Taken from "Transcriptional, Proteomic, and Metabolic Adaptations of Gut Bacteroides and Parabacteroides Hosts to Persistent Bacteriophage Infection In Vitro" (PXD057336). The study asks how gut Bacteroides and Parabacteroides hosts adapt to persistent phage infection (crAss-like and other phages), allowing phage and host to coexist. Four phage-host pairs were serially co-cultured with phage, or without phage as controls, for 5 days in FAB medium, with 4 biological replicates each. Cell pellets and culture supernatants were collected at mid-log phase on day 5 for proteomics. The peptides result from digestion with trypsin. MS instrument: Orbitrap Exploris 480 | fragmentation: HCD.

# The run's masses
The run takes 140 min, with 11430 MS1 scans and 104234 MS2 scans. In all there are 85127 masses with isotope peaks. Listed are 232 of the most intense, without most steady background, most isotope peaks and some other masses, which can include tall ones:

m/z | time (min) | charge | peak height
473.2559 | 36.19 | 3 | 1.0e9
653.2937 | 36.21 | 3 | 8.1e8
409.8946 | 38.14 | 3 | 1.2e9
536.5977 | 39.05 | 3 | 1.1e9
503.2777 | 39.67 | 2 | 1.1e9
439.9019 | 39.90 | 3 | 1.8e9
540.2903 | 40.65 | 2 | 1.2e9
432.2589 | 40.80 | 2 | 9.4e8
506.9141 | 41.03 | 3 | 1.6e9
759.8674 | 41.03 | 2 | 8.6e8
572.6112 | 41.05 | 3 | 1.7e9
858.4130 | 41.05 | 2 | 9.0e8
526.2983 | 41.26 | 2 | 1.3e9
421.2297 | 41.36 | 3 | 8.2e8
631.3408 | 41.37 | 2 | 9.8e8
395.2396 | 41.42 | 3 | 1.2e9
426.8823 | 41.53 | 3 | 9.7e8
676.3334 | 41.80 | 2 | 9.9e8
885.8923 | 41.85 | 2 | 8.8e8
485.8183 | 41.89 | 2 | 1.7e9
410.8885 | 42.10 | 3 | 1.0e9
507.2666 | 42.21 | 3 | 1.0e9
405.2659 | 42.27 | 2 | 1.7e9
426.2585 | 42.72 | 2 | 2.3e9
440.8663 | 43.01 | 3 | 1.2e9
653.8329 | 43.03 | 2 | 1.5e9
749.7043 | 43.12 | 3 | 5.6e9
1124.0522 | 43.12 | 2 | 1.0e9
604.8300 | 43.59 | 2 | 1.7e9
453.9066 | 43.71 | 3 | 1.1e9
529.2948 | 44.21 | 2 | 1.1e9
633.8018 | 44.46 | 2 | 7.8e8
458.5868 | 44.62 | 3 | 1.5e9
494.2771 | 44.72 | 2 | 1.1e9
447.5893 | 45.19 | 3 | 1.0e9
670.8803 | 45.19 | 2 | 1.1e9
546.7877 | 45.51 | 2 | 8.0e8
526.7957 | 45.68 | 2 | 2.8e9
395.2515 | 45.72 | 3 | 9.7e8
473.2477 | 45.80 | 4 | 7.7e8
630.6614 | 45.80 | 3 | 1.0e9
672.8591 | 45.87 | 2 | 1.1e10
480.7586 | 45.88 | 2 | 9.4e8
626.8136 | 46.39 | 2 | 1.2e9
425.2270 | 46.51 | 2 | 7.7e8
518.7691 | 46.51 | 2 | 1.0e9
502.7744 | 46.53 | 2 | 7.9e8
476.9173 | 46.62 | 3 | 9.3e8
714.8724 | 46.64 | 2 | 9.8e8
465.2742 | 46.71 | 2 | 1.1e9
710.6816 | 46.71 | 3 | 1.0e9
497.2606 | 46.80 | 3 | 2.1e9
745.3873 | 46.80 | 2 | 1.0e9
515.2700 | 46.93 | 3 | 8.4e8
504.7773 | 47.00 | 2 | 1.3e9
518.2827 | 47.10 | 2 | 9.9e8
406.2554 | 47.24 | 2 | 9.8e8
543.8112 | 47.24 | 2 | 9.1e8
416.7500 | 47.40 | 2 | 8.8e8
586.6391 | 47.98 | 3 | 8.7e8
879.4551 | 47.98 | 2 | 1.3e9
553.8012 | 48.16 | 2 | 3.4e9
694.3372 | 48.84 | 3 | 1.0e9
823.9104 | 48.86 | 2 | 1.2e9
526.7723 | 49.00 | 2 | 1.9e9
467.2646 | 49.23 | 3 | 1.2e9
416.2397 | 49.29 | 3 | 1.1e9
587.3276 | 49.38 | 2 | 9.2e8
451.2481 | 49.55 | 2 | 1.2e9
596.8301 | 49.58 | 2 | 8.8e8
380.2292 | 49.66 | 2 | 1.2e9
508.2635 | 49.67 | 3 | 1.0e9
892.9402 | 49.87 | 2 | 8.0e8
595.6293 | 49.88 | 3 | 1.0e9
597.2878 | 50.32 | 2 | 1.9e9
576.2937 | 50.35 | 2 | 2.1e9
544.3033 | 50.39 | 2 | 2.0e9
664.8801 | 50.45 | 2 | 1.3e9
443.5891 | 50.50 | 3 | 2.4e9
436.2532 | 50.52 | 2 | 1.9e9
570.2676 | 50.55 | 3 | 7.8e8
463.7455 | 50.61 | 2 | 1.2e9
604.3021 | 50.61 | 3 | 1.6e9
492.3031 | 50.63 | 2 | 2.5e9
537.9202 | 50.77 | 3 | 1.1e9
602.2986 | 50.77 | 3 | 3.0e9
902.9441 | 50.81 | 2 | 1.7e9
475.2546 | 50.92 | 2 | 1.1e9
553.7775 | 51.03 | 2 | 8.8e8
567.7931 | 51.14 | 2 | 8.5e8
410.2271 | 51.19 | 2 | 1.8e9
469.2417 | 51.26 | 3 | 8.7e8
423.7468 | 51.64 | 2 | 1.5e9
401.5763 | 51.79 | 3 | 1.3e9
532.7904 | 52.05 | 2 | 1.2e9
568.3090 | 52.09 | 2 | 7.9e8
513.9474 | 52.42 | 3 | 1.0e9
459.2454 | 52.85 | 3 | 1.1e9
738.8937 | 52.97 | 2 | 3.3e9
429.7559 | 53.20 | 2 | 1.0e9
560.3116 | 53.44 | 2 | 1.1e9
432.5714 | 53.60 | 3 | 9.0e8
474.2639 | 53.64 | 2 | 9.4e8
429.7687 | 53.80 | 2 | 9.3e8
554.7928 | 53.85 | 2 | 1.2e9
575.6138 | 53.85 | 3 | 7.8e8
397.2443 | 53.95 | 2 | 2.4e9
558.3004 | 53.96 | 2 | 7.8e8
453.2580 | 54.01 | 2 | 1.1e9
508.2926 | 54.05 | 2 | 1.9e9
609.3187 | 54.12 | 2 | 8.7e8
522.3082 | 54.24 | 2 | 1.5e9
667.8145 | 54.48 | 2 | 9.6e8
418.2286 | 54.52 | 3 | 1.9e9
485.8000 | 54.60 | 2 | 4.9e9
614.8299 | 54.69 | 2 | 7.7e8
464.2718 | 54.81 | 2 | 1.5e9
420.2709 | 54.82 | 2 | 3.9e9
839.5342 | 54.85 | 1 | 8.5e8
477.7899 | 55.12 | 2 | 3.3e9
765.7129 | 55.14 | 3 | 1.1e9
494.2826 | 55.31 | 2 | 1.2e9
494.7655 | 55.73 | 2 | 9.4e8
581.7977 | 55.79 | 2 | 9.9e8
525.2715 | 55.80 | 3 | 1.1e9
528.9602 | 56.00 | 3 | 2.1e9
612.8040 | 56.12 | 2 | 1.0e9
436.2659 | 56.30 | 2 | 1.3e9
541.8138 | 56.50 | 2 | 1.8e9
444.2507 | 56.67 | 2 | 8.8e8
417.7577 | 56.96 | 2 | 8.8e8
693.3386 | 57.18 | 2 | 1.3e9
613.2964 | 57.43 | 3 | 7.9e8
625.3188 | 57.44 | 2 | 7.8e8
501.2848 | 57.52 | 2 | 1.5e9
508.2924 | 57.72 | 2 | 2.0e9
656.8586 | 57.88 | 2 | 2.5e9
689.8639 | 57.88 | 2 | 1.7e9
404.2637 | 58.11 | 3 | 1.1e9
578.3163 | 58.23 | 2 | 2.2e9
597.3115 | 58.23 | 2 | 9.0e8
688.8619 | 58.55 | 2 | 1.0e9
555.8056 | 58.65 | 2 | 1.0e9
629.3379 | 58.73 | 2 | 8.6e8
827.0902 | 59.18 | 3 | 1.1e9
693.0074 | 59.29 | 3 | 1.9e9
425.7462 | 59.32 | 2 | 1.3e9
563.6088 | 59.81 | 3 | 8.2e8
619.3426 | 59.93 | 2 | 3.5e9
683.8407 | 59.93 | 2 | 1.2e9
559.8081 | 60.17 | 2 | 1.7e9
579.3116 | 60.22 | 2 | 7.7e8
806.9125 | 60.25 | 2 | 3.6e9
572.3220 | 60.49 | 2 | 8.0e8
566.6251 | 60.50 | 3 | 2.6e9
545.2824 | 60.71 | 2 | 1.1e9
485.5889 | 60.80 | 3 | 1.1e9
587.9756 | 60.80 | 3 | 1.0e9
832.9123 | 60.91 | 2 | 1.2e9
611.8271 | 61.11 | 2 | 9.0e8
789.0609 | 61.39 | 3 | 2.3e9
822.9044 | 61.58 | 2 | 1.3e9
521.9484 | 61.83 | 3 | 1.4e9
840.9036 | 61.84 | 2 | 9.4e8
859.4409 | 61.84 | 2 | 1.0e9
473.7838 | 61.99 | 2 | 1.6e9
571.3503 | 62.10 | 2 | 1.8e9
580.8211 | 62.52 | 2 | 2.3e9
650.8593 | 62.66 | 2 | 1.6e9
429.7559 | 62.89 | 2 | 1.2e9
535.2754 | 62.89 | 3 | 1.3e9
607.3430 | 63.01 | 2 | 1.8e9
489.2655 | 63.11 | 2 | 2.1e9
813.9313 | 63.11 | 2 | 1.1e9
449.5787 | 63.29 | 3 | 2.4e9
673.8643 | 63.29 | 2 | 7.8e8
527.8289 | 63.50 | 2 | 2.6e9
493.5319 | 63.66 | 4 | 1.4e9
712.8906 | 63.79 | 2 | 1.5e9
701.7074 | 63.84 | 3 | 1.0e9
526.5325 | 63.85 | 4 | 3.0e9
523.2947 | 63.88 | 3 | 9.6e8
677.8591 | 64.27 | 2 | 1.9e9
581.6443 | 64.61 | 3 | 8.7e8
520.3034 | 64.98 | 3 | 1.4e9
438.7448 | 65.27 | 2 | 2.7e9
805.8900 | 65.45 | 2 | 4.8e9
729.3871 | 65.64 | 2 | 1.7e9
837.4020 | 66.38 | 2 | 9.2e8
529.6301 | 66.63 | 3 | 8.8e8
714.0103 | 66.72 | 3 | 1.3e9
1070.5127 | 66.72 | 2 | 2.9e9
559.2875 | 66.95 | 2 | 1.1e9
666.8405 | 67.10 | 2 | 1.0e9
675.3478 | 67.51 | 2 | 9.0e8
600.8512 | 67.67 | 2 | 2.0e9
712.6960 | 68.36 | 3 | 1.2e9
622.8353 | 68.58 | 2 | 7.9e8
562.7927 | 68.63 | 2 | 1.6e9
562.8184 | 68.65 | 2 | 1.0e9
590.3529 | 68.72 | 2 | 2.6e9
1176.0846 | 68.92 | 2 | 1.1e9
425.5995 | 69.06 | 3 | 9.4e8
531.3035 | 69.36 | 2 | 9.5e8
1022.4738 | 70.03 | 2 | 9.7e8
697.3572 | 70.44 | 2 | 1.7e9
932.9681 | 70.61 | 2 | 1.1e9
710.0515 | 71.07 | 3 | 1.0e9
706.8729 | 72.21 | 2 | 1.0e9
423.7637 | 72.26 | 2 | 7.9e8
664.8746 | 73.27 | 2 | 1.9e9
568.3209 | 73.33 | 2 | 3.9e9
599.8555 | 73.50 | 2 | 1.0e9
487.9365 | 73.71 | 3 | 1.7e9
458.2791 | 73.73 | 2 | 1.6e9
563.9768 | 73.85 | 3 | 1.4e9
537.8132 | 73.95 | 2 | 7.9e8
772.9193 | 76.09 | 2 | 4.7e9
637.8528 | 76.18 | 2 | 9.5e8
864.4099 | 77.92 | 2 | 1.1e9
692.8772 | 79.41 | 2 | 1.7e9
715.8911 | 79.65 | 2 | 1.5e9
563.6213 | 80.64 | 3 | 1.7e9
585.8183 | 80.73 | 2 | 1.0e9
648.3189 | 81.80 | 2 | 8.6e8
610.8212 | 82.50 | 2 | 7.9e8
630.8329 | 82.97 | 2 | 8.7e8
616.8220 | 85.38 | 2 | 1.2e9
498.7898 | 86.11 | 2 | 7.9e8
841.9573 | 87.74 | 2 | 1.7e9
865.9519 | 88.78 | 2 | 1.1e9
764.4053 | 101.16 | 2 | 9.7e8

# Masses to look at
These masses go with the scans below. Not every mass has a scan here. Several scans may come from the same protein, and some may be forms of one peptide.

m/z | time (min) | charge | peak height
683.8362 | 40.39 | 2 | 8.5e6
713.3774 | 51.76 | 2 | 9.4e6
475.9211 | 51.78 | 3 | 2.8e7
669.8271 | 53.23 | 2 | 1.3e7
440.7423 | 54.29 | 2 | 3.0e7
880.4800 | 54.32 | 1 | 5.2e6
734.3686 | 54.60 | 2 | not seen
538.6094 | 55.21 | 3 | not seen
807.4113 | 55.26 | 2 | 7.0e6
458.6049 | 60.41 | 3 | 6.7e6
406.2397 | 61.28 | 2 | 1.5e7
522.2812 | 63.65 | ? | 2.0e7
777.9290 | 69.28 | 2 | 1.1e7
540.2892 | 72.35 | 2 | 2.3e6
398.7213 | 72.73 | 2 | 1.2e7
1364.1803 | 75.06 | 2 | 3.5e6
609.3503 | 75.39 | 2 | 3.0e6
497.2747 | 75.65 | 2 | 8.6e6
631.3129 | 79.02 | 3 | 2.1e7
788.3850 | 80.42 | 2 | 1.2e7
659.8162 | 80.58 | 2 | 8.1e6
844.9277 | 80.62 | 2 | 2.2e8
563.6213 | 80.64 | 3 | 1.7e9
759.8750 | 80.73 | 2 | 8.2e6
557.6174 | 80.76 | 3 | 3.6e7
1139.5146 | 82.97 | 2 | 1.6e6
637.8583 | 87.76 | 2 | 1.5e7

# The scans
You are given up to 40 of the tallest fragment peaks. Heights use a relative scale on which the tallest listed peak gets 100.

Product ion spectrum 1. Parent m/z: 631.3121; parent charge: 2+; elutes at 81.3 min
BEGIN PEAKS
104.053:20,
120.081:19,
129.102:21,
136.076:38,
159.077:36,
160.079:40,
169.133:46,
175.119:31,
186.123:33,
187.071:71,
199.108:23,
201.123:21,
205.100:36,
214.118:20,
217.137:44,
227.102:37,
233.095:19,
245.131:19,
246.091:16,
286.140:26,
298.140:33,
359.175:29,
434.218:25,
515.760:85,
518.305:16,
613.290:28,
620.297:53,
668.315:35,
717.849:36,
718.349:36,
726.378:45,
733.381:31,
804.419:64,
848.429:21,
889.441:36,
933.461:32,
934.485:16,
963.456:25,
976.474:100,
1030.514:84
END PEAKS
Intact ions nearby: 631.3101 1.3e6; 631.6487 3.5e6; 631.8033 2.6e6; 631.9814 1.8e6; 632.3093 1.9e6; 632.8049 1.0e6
Fragment matches:
y5 613.290
y6 726.378
y7 889.441
y8 976.474
b2 187.071
b3 286.140
y1-18 129.102
y2-17 201.123
a2 159.077
immonium Y 136.076
Assignment: DAVSYIEEHAK [strong]
Protein: Acyl carrier protein (acpP, Q8A2E6, Bacteroides thetaiotaomicron)

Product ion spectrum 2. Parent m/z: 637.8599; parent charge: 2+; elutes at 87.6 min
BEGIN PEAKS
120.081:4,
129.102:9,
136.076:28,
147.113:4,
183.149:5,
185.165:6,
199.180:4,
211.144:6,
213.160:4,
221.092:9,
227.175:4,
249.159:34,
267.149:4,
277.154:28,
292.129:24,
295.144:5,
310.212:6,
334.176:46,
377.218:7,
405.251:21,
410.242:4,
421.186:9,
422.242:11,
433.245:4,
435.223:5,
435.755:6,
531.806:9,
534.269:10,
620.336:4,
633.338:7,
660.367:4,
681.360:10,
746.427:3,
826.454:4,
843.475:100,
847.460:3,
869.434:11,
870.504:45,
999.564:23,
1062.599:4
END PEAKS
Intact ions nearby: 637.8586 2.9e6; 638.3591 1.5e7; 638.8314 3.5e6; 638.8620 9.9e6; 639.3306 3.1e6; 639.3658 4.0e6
Fragment matches:
y6 660.367
y8 870.504
y8^2 435.755
b2 221.092
b3 292.129
internal PIV 310.212
immonium Y 136.076
Assignment: YGAIPIVGDLTR [strong]
Protein: ATP-binding protein (DWX27_07180, A0A3E4IJP4, Bacteroides intestinalis)
Further peaks fit a co-eluting peptide: YLGVPLVLC[+57.0215]NK [z=2] - y1 147.113, b2 277.154, b3 334.176, y3 421.186, b4 433.245, y4 534.269, y5 633.338, y6 746.427, y7 843.475, y9 999.564

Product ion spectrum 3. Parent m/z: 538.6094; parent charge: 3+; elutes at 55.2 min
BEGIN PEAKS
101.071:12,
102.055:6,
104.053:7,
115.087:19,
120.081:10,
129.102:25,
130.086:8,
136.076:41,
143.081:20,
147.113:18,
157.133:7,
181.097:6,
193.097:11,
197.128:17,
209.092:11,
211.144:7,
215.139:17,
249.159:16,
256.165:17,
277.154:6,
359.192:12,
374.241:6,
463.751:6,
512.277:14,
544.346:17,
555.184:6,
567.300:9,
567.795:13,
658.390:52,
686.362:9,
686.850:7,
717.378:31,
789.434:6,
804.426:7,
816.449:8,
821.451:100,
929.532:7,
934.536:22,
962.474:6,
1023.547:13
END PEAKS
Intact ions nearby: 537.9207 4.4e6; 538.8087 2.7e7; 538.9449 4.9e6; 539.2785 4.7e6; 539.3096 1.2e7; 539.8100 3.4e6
Fragment matches:
y1 147.113
y7 789.434
y8^2 463.751
y9 1023.547
y9^2 512.277
y1-18 129.102
y1-17 130.086
y10-18^2 567.300
y10-17^2 567.795
a1 102.055
a2 215.139
immonium Q 101.071
immonium Y 136.076
Assignment: ELGYQPHTLEEGIK [strong]
Protein: dTDP-4-dehydrorhamnose reductase (DWX27_09035, A0AAQ0LTJ8, Bacteroides intestinalis)
Further peaks fit a co-eluting peptide: AAIYNGLQVK [z=2] - b2 143.081, b3 256.165, y3 374.241, y5 544.346, y6 658.390, y7 821.451, y8 934.536

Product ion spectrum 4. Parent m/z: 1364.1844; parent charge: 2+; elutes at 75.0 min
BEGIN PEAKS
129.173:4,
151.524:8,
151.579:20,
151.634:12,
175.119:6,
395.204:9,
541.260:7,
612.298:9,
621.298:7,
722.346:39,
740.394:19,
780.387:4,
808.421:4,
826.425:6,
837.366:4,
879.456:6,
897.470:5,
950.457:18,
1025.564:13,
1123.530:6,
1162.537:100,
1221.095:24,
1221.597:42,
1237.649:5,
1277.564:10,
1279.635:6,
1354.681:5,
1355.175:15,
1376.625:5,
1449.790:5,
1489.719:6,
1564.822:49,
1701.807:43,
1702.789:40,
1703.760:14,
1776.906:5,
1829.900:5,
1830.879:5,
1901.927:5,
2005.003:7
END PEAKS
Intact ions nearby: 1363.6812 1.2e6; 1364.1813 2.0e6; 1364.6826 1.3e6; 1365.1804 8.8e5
Fragment matches: -
Assignment: unassigned

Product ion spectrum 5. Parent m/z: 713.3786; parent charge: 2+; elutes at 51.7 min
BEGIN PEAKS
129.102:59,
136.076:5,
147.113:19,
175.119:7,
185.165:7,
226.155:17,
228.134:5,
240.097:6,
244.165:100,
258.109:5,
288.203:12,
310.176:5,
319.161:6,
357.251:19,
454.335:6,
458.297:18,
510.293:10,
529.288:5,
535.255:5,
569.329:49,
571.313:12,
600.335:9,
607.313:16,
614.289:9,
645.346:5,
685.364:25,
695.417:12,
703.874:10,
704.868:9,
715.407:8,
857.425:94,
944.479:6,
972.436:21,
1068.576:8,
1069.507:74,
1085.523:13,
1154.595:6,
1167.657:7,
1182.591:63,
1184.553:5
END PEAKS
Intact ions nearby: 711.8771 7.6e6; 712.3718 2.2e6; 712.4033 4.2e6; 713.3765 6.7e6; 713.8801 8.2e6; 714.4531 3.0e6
Fragment matches:
y1 147.113
y2 244.165
y3 357.251
y5 569.329
b2 228.134
b5 645.346
b7 857.425
b9 1069.507
b9^2 535.255
b10 1182.591
y1-18 129.102
y2-18 226.155
a10 1154.595
parent-17^2 704.868
Assignment: INNFRPDPDLPK [very strong]
Protein: Endonuclease (nucA, A0A6N2X0H2, Bacteroides intestinalis)

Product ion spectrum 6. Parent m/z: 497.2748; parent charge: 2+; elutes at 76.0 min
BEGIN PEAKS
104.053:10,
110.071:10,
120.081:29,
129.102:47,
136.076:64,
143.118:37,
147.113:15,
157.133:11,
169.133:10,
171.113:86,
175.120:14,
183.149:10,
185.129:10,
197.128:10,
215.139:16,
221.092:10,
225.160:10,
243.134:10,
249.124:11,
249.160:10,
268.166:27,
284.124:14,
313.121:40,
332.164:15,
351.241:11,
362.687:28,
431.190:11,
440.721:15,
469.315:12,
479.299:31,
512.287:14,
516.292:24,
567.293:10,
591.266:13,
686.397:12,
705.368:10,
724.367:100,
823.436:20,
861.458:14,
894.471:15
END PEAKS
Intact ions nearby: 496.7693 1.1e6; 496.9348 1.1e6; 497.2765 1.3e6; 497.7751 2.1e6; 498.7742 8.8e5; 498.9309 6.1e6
Fragment matches:
y1 147.113
y4 512.287
y6 724.367
y6^2 362.687
y7 823.436
y8 894.471
b2 171.113
y1-18 129.102
a2 143.118
internal AVP 268.166
internal PDA 284.124
internal PDAF 431.190
immonium F 120.081
Assignment: VAVPDAFFK [very strong]
Protein: Endonuclease (nucA, A0A6N2X0H2, Bacteroides intestinalis)

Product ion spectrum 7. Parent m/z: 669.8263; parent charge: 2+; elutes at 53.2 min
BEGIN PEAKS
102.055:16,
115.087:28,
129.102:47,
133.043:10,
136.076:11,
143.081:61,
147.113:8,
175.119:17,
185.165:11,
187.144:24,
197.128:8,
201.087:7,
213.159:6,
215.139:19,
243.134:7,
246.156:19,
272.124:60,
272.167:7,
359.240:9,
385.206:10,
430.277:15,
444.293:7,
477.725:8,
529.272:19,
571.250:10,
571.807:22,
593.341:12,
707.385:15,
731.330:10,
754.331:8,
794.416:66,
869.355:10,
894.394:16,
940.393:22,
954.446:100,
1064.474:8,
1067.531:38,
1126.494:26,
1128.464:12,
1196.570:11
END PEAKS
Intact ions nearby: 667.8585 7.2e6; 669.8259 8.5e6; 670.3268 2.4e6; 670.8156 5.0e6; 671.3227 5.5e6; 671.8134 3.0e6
Fragment matches:
y1 175.119
y2 246.156
y3 359.240
y4 430.277
y5 593.341
y6 707.385
y7 794.416
y8 954.446
y8^2 477.725
y9 1067.531
y10 1196.570
b2 143.081
b3 272.124
b4 385.206
a2 115.087
internal AE 201.087
internal EL 243.134
immonium E 102.055
immonium C(cam) 133.043
immonium Y 136.076
Assignment: AAELC[+57.0215]SNYAIAR [very strong]
Protein: dTDP-4-dehydrorhamnose reductase (DWX27_09035, A0AAQ0LTJ8, Bacteroides intestinalis)
Further peaks fit a co-eluting peptide: TISVADYNAAC[+57.0215]R [z=2] - b2 215.139, y6 754.331, y7 869.355, y8 940.393, y10 1126.494

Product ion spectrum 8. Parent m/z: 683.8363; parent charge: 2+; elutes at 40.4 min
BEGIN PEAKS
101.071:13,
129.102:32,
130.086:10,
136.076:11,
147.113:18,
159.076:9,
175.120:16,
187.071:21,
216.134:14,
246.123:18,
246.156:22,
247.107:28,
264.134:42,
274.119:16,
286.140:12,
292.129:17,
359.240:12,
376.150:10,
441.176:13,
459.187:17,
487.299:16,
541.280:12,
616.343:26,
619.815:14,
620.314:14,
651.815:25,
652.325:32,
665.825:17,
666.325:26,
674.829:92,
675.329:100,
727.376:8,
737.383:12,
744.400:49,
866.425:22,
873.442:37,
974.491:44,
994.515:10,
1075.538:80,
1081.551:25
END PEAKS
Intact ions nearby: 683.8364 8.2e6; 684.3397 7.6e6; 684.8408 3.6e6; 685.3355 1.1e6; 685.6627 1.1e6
Fragment matches:
y1 175.120
y2 246.156
y3 359.240
y4 487.299
y5 616.343
y6 744.400
y7 873.442
y8 974.491
y9 1075.538
b2 292.129
y6-17 727.376
b2-18 274.119
b3-17 376.150
a1 101.071
a2 264.134
parent-18^2 674.829
immonium Y 136.076
parent-18^2 13C 675.329
Assignment: QYTTEQEQIAR [very strong]
Protein: Transcriptional regulator, ArsR family (HMPREF2531_04959, A0A139KPY9, Bacteroides intestinalis)
Further peaks fit a co-eluting peptide: DAVSKEAYEQVK [z=2] - y1 147.113, b2 187.071, b3 286.140, y6 737.383, y7 866.425, y8 994.515, y9 1081.551

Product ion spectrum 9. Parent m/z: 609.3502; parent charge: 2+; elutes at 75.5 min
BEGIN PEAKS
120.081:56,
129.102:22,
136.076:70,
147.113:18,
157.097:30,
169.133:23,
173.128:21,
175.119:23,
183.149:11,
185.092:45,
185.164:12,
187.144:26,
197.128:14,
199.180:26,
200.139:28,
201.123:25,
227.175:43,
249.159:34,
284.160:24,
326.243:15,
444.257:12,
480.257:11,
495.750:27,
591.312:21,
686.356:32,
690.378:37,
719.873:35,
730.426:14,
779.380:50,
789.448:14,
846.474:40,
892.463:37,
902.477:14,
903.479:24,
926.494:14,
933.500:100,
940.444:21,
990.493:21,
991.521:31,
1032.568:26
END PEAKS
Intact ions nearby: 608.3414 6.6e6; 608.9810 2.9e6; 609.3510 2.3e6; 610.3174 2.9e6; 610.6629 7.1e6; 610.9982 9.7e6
Fragment matches:
y1 175.119
y4 480.257
y8 779.380
y9 892.463
b2 227.175
b3 326.243
a2 199.180
immonium F 120.081
Assignment: ILVIGANGFTGR [strong]
Protein: dTDP-4-dehydrorhamnose reductase (DWX27_09035, A0AAQ0LTJ8, Bacteroides intestinalis)

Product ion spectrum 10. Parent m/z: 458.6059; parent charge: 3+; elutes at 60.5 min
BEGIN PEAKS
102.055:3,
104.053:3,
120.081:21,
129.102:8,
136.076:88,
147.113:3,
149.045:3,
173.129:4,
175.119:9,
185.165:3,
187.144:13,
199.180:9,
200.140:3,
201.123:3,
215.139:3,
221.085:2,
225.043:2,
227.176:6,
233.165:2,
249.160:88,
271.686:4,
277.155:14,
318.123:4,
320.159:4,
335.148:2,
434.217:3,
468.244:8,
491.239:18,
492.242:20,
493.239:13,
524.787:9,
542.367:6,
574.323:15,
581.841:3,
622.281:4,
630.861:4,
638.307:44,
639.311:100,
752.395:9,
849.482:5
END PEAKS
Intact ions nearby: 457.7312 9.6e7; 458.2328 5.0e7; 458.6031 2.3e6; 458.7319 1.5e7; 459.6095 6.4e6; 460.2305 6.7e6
Fragment matches:
y1 175.119
y9^2 468.244
y10^2 524.787
y11^2 574.323
y12^2 630.861
b2 227.176
a2 199.180
immonium F 120.081
Assignment: ILVIGANGFTGRR [moderate]
Protein: dTDP-4-dehydrorhamnose reductase (DWX27_09035, A0AAQ0LTJ8, Bacteroides intestinalis), if the peptide is right

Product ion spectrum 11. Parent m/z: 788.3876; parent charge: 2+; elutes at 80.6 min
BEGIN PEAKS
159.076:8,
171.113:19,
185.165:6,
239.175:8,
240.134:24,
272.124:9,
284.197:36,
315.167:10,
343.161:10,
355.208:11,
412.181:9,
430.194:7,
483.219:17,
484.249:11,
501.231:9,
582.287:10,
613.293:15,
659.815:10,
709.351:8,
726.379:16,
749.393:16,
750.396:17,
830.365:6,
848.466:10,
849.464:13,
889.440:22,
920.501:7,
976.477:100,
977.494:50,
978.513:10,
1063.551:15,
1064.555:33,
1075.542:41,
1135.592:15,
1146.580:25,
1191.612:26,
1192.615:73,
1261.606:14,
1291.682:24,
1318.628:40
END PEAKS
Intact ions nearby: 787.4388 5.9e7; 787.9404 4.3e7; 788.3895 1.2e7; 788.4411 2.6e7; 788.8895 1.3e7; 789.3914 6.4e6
Against scan 1, the neutral mass is about 314.15 Da heavier. The peaks in common include that scan's y5, y6, y7 and y8. Moved by the same mass: scan 1's b2 to 501.231 (b6 here).
Fragment matches:
y3 355.208
y4 484.249
y5 613.293
y6 726.379
y7 889.440
y8 976.477
y9 1075.542
y10 1146.580
y11 1261.606
y12 1318.628
y12^2 659.815
y13^2 709.351
b2 159.076
b4 315.167
b5 430.194
b6 501.231
b3-18 240.134
b5-18 412.181
b6-18 483.219
b7-18 582.287
internal AV 171.113
internal VGD 272.124
internal VGDA 343.161
Assignment: GTVGDAVSYIEEHAK [very strong]
Protein: Acyl carrier protein (acpP, Q8A2E6, Bacteroides thetaiotaomicron)

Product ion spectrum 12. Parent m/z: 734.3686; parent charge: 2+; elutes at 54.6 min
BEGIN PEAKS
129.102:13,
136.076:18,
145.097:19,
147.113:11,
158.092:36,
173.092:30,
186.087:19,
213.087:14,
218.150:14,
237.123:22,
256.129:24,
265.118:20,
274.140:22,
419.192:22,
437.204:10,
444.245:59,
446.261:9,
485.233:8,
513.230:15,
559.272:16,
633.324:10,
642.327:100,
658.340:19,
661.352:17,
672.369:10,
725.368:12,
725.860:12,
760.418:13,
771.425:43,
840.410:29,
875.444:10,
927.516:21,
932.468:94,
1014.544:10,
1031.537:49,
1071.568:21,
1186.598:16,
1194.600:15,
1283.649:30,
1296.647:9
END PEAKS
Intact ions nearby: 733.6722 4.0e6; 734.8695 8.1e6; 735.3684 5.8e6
Fragment matches:
y1 147.113
y4 446.261
y6 661.352
y7 760.418
y8 875.444
y9 932.468
y10 1031.537
y11 1194.600
b2 173.092
b3 274.140
b4 437.204
y1-18 129.102
b3-18 256.129
b4-18 419.192
a2 145.097
parent-18^2 725.368
parent-17^2 725.860
internal TY-28 237.123
internal TY 265.118
immonium Y 136.076
Assignment: TATYVGDVSQGIEK [very strong]
Protein: dTDP-4-dehydrorhamnose reductase (DWX27_09035, A0AAQ0LTJ8, Bacteroides intestinalis)
Further peaks fit a co-eluting peptide: NAPDGSGVIVDPEAK [z=2] - b2 186.087, y2 218.150, y4 444.245, y5 559.272, y6 658.340, y7 771.425, y9 927.516, y10 1014.544, y11 1071.568, y12 1186.598, y13 1283.649

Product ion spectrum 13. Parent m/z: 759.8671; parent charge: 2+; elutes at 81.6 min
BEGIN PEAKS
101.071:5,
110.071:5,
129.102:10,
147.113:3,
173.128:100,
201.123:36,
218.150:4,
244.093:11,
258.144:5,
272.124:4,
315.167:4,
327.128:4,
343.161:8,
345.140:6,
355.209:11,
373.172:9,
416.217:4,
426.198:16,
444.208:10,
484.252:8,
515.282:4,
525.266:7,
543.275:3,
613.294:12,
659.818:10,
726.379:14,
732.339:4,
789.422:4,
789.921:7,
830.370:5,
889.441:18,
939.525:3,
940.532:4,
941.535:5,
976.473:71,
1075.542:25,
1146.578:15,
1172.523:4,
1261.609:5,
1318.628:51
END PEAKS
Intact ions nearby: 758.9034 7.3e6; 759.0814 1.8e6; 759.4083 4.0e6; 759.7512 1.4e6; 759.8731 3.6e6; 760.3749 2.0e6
Compared with scan 11, this peptide measures about 57.04 Da lighter. The peaks in common include that scan's y6, y7, y8, y9, y10, y11, y12 and y12^2.
Fragment matches:
y1 147.113
y2 218.150
y3 355.209
y4 484.252
y5 613.294
y6 726.379
y7 889.441
y8 976.473
y9 1075.542
y10 1146.578
y11 1261.609
y12 1318.628
y12^2 659.818
b2 201.123
b3 258.144
b4 373.172
b5 444.208
b6 543.275
y1-18 129.102
b5-18 426.198
b6-18 525.266
a2 173.128
a5 416.217
a6 515.282
internal GDA 244.093
internal VGD 272.124
internal VGDA 343.161
immonium H 110.071
Assignment: TVGDAVSYIEEHAK [strong]
Protein: Acyl carrier protein (acpP, Q8A2E6, Bacteroides thetaiotaomicron)

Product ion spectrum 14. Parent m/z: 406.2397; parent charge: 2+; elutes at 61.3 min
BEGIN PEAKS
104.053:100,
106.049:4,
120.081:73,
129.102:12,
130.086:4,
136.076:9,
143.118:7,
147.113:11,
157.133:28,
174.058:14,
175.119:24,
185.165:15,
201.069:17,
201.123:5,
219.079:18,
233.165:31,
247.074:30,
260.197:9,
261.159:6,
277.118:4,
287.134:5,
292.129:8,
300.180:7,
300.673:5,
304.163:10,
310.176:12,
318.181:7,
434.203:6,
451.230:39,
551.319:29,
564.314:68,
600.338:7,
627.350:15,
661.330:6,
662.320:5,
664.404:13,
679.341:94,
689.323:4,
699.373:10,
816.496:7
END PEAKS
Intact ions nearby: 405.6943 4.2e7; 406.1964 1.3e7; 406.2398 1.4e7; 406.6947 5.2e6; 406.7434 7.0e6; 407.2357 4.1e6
Fragment matches:
y1 147.113
y2 310.176
y5 627.350
y1-18 129.102
y1-17 130.086
a2 157.133
immonium F 120.081
immonium Y 136.076
Assignment: AIGFIYK [moderate]; alternatively FLGFSIK [very weak]
Protein: Endonuclease (nucA, A0A6N2X0H2, Bacteroides intestinalis), if the peptide is right

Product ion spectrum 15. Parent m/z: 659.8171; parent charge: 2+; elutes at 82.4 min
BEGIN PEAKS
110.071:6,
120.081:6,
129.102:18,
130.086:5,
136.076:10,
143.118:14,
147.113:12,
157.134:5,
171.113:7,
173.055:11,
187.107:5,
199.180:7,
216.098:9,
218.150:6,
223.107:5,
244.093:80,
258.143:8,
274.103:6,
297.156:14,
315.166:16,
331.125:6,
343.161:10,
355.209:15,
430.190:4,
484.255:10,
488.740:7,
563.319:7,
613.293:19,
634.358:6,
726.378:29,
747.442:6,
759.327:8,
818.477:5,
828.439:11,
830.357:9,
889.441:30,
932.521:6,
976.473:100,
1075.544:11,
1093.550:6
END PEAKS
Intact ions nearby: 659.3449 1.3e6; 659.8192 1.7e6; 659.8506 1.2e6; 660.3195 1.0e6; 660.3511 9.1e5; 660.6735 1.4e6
Relative to scan 1, the neutral mass is about 57.01 Da heavier. Recurring here: scan 1's y5, y6, y7 and y8.
Fragment matches:
y1 147.113
y2 218.150
y3 355.209
y4 484.255
y5 613.293
y6 726.378
y7 889.441
y8 976.473
y8^2 488.740
y9 1075.544
b2 173.055
b3 244.093
b4 343.161
b5 430.190
y1-18 129.102
y1-17 130.086
a3 216.098
a4 315.166
internal AV-28 143.118
internal AV 171.113
internal VS 187.107
internal AVS 258.143
immonium H 110.071
immonium Y 136.076
Assignment: GDAVSYIEEHAK [very strong]
Protein: Acyl carrier protein (acpP, Q8A2E6, Bacteroides thetaiotaomicron)

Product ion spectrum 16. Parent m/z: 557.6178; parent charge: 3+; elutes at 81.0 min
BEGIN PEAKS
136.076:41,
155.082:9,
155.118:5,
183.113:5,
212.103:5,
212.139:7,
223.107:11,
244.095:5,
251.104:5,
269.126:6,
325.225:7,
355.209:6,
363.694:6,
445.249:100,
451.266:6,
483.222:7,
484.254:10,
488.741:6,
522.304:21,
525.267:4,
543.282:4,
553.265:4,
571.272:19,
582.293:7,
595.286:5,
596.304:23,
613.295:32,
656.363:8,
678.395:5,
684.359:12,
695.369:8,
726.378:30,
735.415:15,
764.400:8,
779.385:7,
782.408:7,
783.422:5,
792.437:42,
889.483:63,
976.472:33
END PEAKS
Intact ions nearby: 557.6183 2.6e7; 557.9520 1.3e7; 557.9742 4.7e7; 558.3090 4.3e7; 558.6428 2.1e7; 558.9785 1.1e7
Relative to scan 11, the neutral mass is about 95.07 Da heavier. Shared peaks include scan 11's y3, y4, y5, y6 and y8. Moved by the same mass: scan 11's b5 to 525.267 (b6 here), b6 to 596.304 (b7 here).
Fragment matches:
y3 355.209
y4 484.254
y5 613.295
y6 726.378
y6^2 363.694
y8 976.472
y8^2 488.741
y15^2 779.385
b6 525.267
b7 596.304
b8 695.369
b9 782.408
y5-18 595.286
b9-18 764.400
immonium Y 136.076
Assignment: IGTVGD[-18.0106]AVSYIEEHAK [weak]; alternatively IGT[-18.0106]VGDAVSYIEEHAK [very weak]
Protein: Acyl carrier protein (acpP, Q8A2E6, Bacteroides thetaiotaomicron)

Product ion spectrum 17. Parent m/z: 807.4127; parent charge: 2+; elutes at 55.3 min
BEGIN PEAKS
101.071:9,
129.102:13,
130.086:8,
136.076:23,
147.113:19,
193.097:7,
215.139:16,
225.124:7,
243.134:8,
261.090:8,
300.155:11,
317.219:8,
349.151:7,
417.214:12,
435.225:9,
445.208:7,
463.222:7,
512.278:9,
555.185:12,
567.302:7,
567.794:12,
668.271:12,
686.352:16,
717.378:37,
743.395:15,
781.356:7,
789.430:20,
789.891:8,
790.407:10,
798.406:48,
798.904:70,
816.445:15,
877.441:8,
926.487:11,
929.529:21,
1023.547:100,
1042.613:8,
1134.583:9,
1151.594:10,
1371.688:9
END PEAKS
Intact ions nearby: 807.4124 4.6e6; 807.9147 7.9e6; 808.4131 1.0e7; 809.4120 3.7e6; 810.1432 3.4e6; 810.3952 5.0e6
Same neutral mass as scan 3, at another charge and at about the same time. Shared peaks include scan 3's y1, y7, y9 and y9^2.
Fragment matches:
y1 147.113
y3 317.219
y7 789.430
y8 926.487
y9 1023.547
y9^2 512.278
y12 1371.688
y12^2 686.352
b2 243.134
b3 300.155
b4 463.222
y1-18 129.102
y1-17 130.086
y10-17 1134.583
y10-18^2 567.302
y10-17^2 567.794
b2-18 225.124
b4-18 445.208
a2 215.139
a4 435.225
parent-18^2 798.406
parent-17^2 798.904
internal GYQ 349.151
immonium Q 101.071
immonium Y 136.076
Assignment: ELGYQPHTLEEGIK [very strong]
Protein: dTDP-4-dehydrorhamnose reductase (DWX27_09035, A0AAQ0LTJ8, Bacteroides intestinalis)

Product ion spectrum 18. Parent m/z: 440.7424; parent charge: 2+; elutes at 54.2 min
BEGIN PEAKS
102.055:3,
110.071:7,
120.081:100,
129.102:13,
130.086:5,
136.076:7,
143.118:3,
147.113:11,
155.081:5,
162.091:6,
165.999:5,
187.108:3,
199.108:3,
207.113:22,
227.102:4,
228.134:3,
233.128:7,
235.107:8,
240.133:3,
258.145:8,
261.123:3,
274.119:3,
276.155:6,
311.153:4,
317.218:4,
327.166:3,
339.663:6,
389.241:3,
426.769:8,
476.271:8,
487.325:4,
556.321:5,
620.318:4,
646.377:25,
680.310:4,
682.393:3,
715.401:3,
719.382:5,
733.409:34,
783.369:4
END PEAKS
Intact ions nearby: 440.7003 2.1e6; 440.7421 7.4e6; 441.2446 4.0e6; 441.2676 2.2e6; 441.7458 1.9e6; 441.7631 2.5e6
Fragment matches:
y1 147.113
y2 276.155
y3 389.241
y4 476.271
y6 646.377
y7 733.409
b2 235.107
y1-18 129.102
y1-17 130.086
y2-18 258.145
y7-18 715.401
b3-18 274.119
a2 207.113
immonium E 102.055
immonium F 120.081
Assignment: FSGLSIEK [very strong]
Protein: dTDP-4-dehydrorhamnose reductase (DWX27_09035, A0AAQ0LTJ8, Bacteroides intestinalis)

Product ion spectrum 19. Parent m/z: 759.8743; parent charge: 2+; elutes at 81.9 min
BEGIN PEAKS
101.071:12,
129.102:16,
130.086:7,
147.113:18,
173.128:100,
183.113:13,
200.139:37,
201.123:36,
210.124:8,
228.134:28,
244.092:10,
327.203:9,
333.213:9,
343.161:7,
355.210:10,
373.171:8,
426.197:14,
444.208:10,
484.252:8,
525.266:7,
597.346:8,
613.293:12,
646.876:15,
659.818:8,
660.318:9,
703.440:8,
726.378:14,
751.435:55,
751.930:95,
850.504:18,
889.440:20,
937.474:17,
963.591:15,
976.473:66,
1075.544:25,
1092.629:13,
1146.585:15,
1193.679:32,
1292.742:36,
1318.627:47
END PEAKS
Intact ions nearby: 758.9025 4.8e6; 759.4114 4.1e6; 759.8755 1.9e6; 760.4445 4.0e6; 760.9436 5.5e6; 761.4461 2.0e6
The same precursor as scan 13 and at about the same time. Recurring here: scan 13's y5, y6, y7, y8, y9, y10, y12 and y12^2.
Fragment matches:
y1 147.113
y3 355.210
y4 484.252
y5 613.293
y6 726.378
y7 889.440
y8 976.473
y9 1075.544
y10 1146.585
y12 1318.627
y12^2 659.818
b2 201.123
b4 373.171
b5 444.208
y1-18 129.102
y1-17 130.086
y2-18 200.139
b2-18 183.113
b5-18 426.197
b6-18 525.266
a2 173.128
internal GDA 244.092
internal VGDA 343.161
y12^2 13C 660.318
Assignment: TVGDAVSYIEEHAK [very strong]
Protein: Acyl carrier protein (acpP, Q8A2E6, Bacteroides thetaiotaomicron)

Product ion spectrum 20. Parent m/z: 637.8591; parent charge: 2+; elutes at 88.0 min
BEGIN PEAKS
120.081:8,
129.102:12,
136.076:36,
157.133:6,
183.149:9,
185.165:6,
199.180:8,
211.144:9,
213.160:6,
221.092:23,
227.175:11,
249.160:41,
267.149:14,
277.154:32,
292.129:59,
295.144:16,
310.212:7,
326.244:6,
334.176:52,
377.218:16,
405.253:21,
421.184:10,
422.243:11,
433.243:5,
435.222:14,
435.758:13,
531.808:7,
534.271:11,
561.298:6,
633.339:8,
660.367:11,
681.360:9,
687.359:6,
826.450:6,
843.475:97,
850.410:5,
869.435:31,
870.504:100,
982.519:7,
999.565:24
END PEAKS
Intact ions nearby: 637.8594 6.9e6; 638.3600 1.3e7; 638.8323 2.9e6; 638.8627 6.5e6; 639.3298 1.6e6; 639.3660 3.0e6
The same precursor as scan 2 and at about the same time. Shared peaks include scan 2's b2, b3, y6, y8 and y8^2.
Fragment matches:
y5 561.298
y6 660.367
y8 870.504
y8^2 435.758
b2 221.092
b3 292.129
internal PIV 310.212
immonium Y 136.076
Assignment: YGAIPIVGDLTR [very strong]
Protein: ATP-binding protein (DWX27_07180, A0A3E4IJP4, Bacteroides intestinalis)
Further peaks fit a co-eluting peptide: YLGVPLVLC[+57.0215]NK [z=2] - b2 277.154, b3 334.176, y3 421.184, b4 433.243, y4 534.271, y5 633.339, y7 843.475, y9 999.565

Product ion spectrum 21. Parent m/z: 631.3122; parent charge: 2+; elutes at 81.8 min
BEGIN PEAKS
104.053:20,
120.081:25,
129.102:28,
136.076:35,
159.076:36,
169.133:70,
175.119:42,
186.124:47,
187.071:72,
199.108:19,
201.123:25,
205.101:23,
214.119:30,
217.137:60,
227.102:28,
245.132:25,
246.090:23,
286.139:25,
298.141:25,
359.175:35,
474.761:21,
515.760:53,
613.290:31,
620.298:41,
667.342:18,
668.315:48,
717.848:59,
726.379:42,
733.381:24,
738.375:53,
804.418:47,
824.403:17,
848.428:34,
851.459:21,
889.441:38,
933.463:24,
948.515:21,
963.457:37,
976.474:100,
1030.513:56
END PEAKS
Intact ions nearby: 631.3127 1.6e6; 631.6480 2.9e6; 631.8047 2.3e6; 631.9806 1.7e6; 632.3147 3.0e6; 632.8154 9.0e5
The same precursor as scan 1 and at about the same time. The peaks in common include scan 1's b2, b3, y5, y6, y7 and y8.
Fragment matches:
y5 613.290
y6 726.379
y7 889.441
y8 976.474
b2 187.071
b3 286.139
y1-18 129.102
y2-17 201.123
a2 159.076
immonium Y 136.076
Assignment: DAVSYIEEHAK [strong]
Protein: Acyl carrier protein (acpP, Q8A2E6, Bacteroides thetaiotaomicron)

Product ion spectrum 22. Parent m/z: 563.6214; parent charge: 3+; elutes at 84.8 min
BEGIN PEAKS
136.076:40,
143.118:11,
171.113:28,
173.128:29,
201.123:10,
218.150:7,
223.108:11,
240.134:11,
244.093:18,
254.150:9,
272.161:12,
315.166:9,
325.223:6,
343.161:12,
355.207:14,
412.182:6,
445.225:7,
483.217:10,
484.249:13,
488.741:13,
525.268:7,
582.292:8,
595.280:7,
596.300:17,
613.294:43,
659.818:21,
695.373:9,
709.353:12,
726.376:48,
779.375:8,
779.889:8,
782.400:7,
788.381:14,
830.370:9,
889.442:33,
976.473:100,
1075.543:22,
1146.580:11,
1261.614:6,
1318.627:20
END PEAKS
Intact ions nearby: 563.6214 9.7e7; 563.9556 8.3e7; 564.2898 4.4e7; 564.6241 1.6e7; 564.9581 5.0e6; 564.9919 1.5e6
Relative to scan 11, the neutral mass is about 113.08 Da heavier. Shared peaks include that scan's y7, y8, y9, y10, y11, y12, y12^2 and y13^2. Shifted by that mass: scan 11's b2 to 272.161 (b3 here).
Fragment matches:
y2 218.150
y3 355.207
y4 484.249
y5 613.294
y6 726.376
y7 889.442
y7^2 445.225
y8 976.473
y8^2 488.741
y9 1075.543
y10 1146.580
y11 1261.614
y12 1318.627
y12^2 659.818
y13^2 709.353
y15^2 788.381
b2 171.113
b3 272.161
y2-17 201.123
y5-18 595.280
y15-18^2 779.375
b3-18 254.150
b6-18 525.268
b7-18 596.300
b8-18 695.373
b9-18 782.400
a2 143.118
internal GDA 244.093
internal GTVG 315.166
internal VGDA 343.161
immonium Y 136.076
Assignment: IGTVGDAVSYIEEHAK [very strong]
Protein: Acyl carrier protein (acpP, Q8A2E6, Bacteroides thetaiotaomicron)

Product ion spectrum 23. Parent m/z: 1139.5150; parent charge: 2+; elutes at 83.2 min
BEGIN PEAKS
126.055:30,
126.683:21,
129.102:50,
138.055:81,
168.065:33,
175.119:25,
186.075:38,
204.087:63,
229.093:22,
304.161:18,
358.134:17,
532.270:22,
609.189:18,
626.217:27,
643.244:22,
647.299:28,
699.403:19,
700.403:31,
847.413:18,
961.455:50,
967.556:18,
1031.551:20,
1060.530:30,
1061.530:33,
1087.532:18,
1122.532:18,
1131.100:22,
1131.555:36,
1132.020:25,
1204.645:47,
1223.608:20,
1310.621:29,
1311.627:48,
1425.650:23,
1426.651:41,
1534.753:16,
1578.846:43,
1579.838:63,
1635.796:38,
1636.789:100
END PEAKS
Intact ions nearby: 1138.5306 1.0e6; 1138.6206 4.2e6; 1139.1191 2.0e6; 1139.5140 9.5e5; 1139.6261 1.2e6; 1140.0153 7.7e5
Fragment matches:
y1 175.119
y2 304.161
y4 532.270
y5 647.299
y7 847.413
y8 961.455
y9 1060.530
y11 1310.621
y12 1425.650
y14 1635.796
b2 229.093
b3 358.134
b6 643.244
b6-17 626.217
y9 13C 1061.530
Assignment: NNEGNNPLDSYVNTVDEVER [very strong]
Protein: Endonuclease (nucA, A0A6N2X0H2, Bacteroides intestinalis)

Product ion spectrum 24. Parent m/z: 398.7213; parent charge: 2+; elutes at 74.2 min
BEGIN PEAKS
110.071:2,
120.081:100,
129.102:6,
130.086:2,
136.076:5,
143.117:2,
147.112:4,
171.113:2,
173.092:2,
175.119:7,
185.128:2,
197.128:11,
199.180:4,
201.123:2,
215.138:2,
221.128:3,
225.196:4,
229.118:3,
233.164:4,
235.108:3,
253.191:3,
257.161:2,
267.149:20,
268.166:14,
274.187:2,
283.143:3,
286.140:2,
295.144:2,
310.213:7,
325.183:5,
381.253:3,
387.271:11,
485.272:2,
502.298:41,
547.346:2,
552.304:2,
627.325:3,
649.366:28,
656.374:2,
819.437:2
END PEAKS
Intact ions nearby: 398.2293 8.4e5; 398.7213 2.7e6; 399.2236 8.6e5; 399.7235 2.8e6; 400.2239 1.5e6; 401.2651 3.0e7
Fragment matches: -
Assignment: no reliable match

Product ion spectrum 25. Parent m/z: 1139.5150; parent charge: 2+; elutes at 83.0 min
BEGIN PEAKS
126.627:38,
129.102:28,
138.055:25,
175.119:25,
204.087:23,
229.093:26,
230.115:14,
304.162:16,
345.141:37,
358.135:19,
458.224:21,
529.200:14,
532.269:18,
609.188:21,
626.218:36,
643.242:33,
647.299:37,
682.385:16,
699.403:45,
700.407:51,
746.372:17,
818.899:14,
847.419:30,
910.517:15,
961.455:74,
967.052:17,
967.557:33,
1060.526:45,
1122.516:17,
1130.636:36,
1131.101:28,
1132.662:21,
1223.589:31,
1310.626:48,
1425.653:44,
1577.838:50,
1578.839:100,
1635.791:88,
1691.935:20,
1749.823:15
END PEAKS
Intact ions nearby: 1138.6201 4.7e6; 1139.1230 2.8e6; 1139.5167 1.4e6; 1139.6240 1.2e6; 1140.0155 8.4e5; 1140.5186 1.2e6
The same precursor as scan 23 and at about the same time. Shared peaks include scan 23's y4, y5, y7, y8, y9, y11, y12 and y14.
Fragment matches:
y1 175.119
y2 304.162
y4 532.269
y5 647.299
y6 746.372
y7 847.419
y8 961.455
y9 1060.526
y10 1223.589
y11 1310.626
y12 1425.653
y14 1635.791
y15 1749.823
b2 229.093
b3 358.135
b5 529.200
b6 643.242
b6-17 626.218
Assignment: NNEGNNPLDSYVNTVDEVER [very strong]
Protein: Endonuclease (nucA, A0A6N2X0H2, Bacteroides intestinalis)

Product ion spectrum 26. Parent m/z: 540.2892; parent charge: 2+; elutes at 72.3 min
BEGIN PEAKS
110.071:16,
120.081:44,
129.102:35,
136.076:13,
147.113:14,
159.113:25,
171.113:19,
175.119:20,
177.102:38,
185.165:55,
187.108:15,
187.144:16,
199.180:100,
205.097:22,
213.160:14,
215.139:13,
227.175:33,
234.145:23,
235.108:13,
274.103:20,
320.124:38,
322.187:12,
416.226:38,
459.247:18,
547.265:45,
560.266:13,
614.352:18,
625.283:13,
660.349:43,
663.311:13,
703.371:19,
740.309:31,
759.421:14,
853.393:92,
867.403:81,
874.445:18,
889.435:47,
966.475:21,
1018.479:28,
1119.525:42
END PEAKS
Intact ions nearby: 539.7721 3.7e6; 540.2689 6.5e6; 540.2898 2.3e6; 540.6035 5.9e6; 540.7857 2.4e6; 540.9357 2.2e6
Fragment matches:
y1 147.113
y2 234.145
y5 625.283
y6 740.309
y7 853.393
y8 966.475
b2 227.175
y1-18 129.102
a2 199.180
immonium F 120.081
Assignment: LIIDEFDSK [strong]
Protein: ATP-binding protein (DWX27_07180, A0A3E4IJP4, Bacteroides intestinalis)
Further peaks fit a co-eluting peptide: GFDVLMGPSR [z=2] - y1 175.119, b2 205.097, b3 320.124, y4 416.226, y5 547.265, y6 660.349, y7 759.421, y8 874.445

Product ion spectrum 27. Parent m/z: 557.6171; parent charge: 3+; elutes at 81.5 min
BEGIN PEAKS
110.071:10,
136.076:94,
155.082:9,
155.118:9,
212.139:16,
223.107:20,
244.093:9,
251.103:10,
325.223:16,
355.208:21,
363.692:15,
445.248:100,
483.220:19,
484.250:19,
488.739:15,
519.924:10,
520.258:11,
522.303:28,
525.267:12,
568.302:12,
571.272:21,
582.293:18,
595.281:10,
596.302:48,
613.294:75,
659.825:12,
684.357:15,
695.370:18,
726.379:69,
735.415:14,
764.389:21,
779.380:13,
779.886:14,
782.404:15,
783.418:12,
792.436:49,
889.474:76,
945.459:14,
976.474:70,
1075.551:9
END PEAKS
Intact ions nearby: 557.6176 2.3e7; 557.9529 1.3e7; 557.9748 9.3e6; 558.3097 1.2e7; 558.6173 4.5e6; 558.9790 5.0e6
Against scan 22, the neutral mass is about 18.01 Da lighter. Recurring here: scan 22's y3, y4, y5, y6, y8, y8^2, y9 and y12^2. Shifted by that mass, divided by the ion's charge: scan 22's y15^2 to 779.380.
Fragment matches:
y3 355.208
y4 484.250
y5 613.294
y6 726.379
y6^2 363.692
y8 976.474
y8^2 488.739
y9 1075.551
y12^2 659.825
y15^2 779.380
y15^3 519.924
b6 525.267
b7 596.302
b8 695.370
b9 782.404
b10 945.459
y5-18 595.281
b9-18 764.389
internal SY-28 223.107
internal GDA 244.093
internal SY 251.103
immonium H 110.071
immonium Y 136.076
y15^3 13C 520.258
y15^2 13C 779.886
Assignment: IGT[-18.0106]VGDAVSYIEEHAK [moderate]; alternatively IGTVGD[-18.0106]AVSYIEEHAK [very weak]
Protein: Acyl carrier protein (acpP, Q8A2E6, Bacteroides thetaiotaomicron)

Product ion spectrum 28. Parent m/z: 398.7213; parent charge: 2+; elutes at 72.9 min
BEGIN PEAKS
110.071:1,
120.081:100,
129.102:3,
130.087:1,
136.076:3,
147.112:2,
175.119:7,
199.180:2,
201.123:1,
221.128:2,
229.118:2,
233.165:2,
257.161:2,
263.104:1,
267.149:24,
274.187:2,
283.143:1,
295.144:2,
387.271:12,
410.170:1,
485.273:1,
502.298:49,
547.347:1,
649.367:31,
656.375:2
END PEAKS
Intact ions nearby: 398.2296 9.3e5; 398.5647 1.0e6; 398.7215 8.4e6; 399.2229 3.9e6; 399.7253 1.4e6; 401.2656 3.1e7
Fragment matches:
y1 147.112
y5 502.298
y6 649.367
b2 295.144
y1-18 129.102
y1-17 130.087
y5-17 485.273
a2 267.149
immonium F 120.081
Assignment: FFLANGK [very weak]
Protein: beta-N-acetylhexosaminidase (BT_0506, Q8AAF9, Bacteroides thetaiotaomicron), if the peptide is right

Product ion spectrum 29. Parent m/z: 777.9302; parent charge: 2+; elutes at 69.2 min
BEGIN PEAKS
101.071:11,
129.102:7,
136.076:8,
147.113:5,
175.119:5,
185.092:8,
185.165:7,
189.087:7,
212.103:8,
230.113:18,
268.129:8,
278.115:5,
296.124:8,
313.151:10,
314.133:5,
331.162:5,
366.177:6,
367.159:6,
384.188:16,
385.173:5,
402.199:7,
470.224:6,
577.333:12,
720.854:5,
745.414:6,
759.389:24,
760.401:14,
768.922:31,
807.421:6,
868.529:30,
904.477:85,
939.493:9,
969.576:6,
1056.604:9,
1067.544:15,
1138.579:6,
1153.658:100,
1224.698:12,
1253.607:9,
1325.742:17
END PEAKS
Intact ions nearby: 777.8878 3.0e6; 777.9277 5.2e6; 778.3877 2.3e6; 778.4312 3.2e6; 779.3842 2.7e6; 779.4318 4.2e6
Fragment matches:
y1 175.119
y7 868.529
y8 969.576
y9 1056.604
y10 1153.658
y10^2 577.333
y11 1224.698
y12 1325.742
b2 230.113
b3 331.162
b4 402.199
b2-18 212.103
b3-18 313.151
b3-17 314.133
b4-18 384.188
b4-17 385.173
a1 101.071
parent-18^2 768.922
internal PS 185.092
Assignment: QTTAPSTPEILLQR [very strong]
Protein: Endonuclease (nucA, A0A6N2X0H2, Bacteroides intestinalis)
Further peaks fit a co-eluting peptide: TSIDAYPPYSIEAK [z=2] - y1 147.113, b2 189.087, y7 807.421, y8 904.477, y9 1067.544, y10 1138.579, y11 1253.607

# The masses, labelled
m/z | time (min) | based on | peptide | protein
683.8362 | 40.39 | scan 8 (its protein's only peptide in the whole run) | QYTTEQEQIAR | Transcriptional regulator, ArsR family (A0A139KPY9) (rests on one peptide)
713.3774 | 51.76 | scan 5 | INNFRPDPDLPK | nucA
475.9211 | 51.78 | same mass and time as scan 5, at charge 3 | INNFRPDPDLPK | nucA
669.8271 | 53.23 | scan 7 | AAELC[+57.0215]SNYAIAR | dTDP-4-dehydrorhamnose reductase (A0AAQ0LTJ8)
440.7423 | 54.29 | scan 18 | FSGLSIEK | dTDP-4-dehydrorhamnose reductase (A0AAQ0LTJ8)
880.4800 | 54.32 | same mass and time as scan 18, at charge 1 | FSGLSIEK | dTDP-4-dehydrorhamnose reductase (A0AAQ0LTJ8)
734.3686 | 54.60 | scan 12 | TATYVGDVSQGIEK | dTDP-4-dehydrorhamnose reductase (A0AAQ0LTJ8)
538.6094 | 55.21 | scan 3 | ELGYQPHTLEEGIK | dTDP-4-dehydrorhamnose reductase (A0AAQ0LTJ8)
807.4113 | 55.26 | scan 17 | ELGYQPHTLEEGIK | dTDP-4-dehydrorhamnose reductase (A0AAQ0LTJ8)
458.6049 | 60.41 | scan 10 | ILVIGANGFTGRR (uncertain) | dTDP-4-dehydrorhamnose reductase (A0AAQ0LTJ8), if the peptide is right
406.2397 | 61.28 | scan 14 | AIGFIYK (uncertain) | nucA, if the peptide is right
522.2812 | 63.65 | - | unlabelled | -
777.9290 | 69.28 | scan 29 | QTTAPSTPEILLQR | nucA
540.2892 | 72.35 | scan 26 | LIIDEFDSK | ATP-binding protein (A0A3E4IJP4)
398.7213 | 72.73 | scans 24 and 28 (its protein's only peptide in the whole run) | FFLANGK (only a guess) | beta-N-acetylhexosaminidase (Q8AAF9), if the peptide is right (rests on one peptide)
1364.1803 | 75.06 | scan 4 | unlabelled | -
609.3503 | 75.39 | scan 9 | ILVIGANGFTGR | dTDP-4-dehydrorhamnose reductase (A0AAQ0LTJ8)
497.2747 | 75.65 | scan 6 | VAVPDAFFK | nucA
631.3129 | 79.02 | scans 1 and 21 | DAVSYIEEHAK | acpP
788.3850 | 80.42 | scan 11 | GTVGDAVSYIEEHAK | acpP
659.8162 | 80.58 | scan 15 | GDAVSYIEEHAK | acpP
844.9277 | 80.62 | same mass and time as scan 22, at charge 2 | IGTVGDAVSYIEEHAK | acpP
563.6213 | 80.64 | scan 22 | IGTVGDAVSYIEEHAK | acpP
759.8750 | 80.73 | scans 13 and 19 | TVGDAVSYIEEHAK | acpP
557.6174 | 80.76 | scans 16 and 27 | IGT[-18.0106]VGDAVSYIEEHAK (site uncertain) | acpP
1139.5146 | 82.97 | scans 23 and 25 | NNEGNNPLDSYVNTVDEVER | nucA
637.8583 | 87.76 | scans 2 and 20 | YGAIPIVGDLTR | ATP-binding protein (A0A3E4IJP4)

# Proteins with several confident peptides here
- Scans 1, 11, 13, 15, 16, 19, 21, 22 and 27: 5 peptides of Acyl carrier protein (acpP, Q8A2E6, Bacteroides thetaiotaomicron). These scans cover residues 63-78 of its 78 residues.
- Scans 2, 20 and 26: 2 peptides of ATP-binding protein (DWX27_07180, A0A3E4IJP4, Bacteroides intestinalis). These scans cover residues 299-307 and 388-399 of its 406 residues.
- Scans 3, 7, 9, 12, 17 and 18: 5 peptides of dTDP-4-dehydrorhamnose reductase (DWX27_09035, A0AAQ0LTJ8, Bacteroides intestinalis). These scans cover residues 5-16, 152-163, 202-215, 270-277 and 281-294 of its 300 residues. Scan 10 may belong here too.
- Scans 5, 6, 23, 25 and 29: 4 peptides of Endonuclease (nucA, A0A6N2X0H2, Bacteroides intestinalis). These scans cover residues 62-75, 108-119, 210-218 and 236-255 of its 283 residues. Scan 14 may belong here too.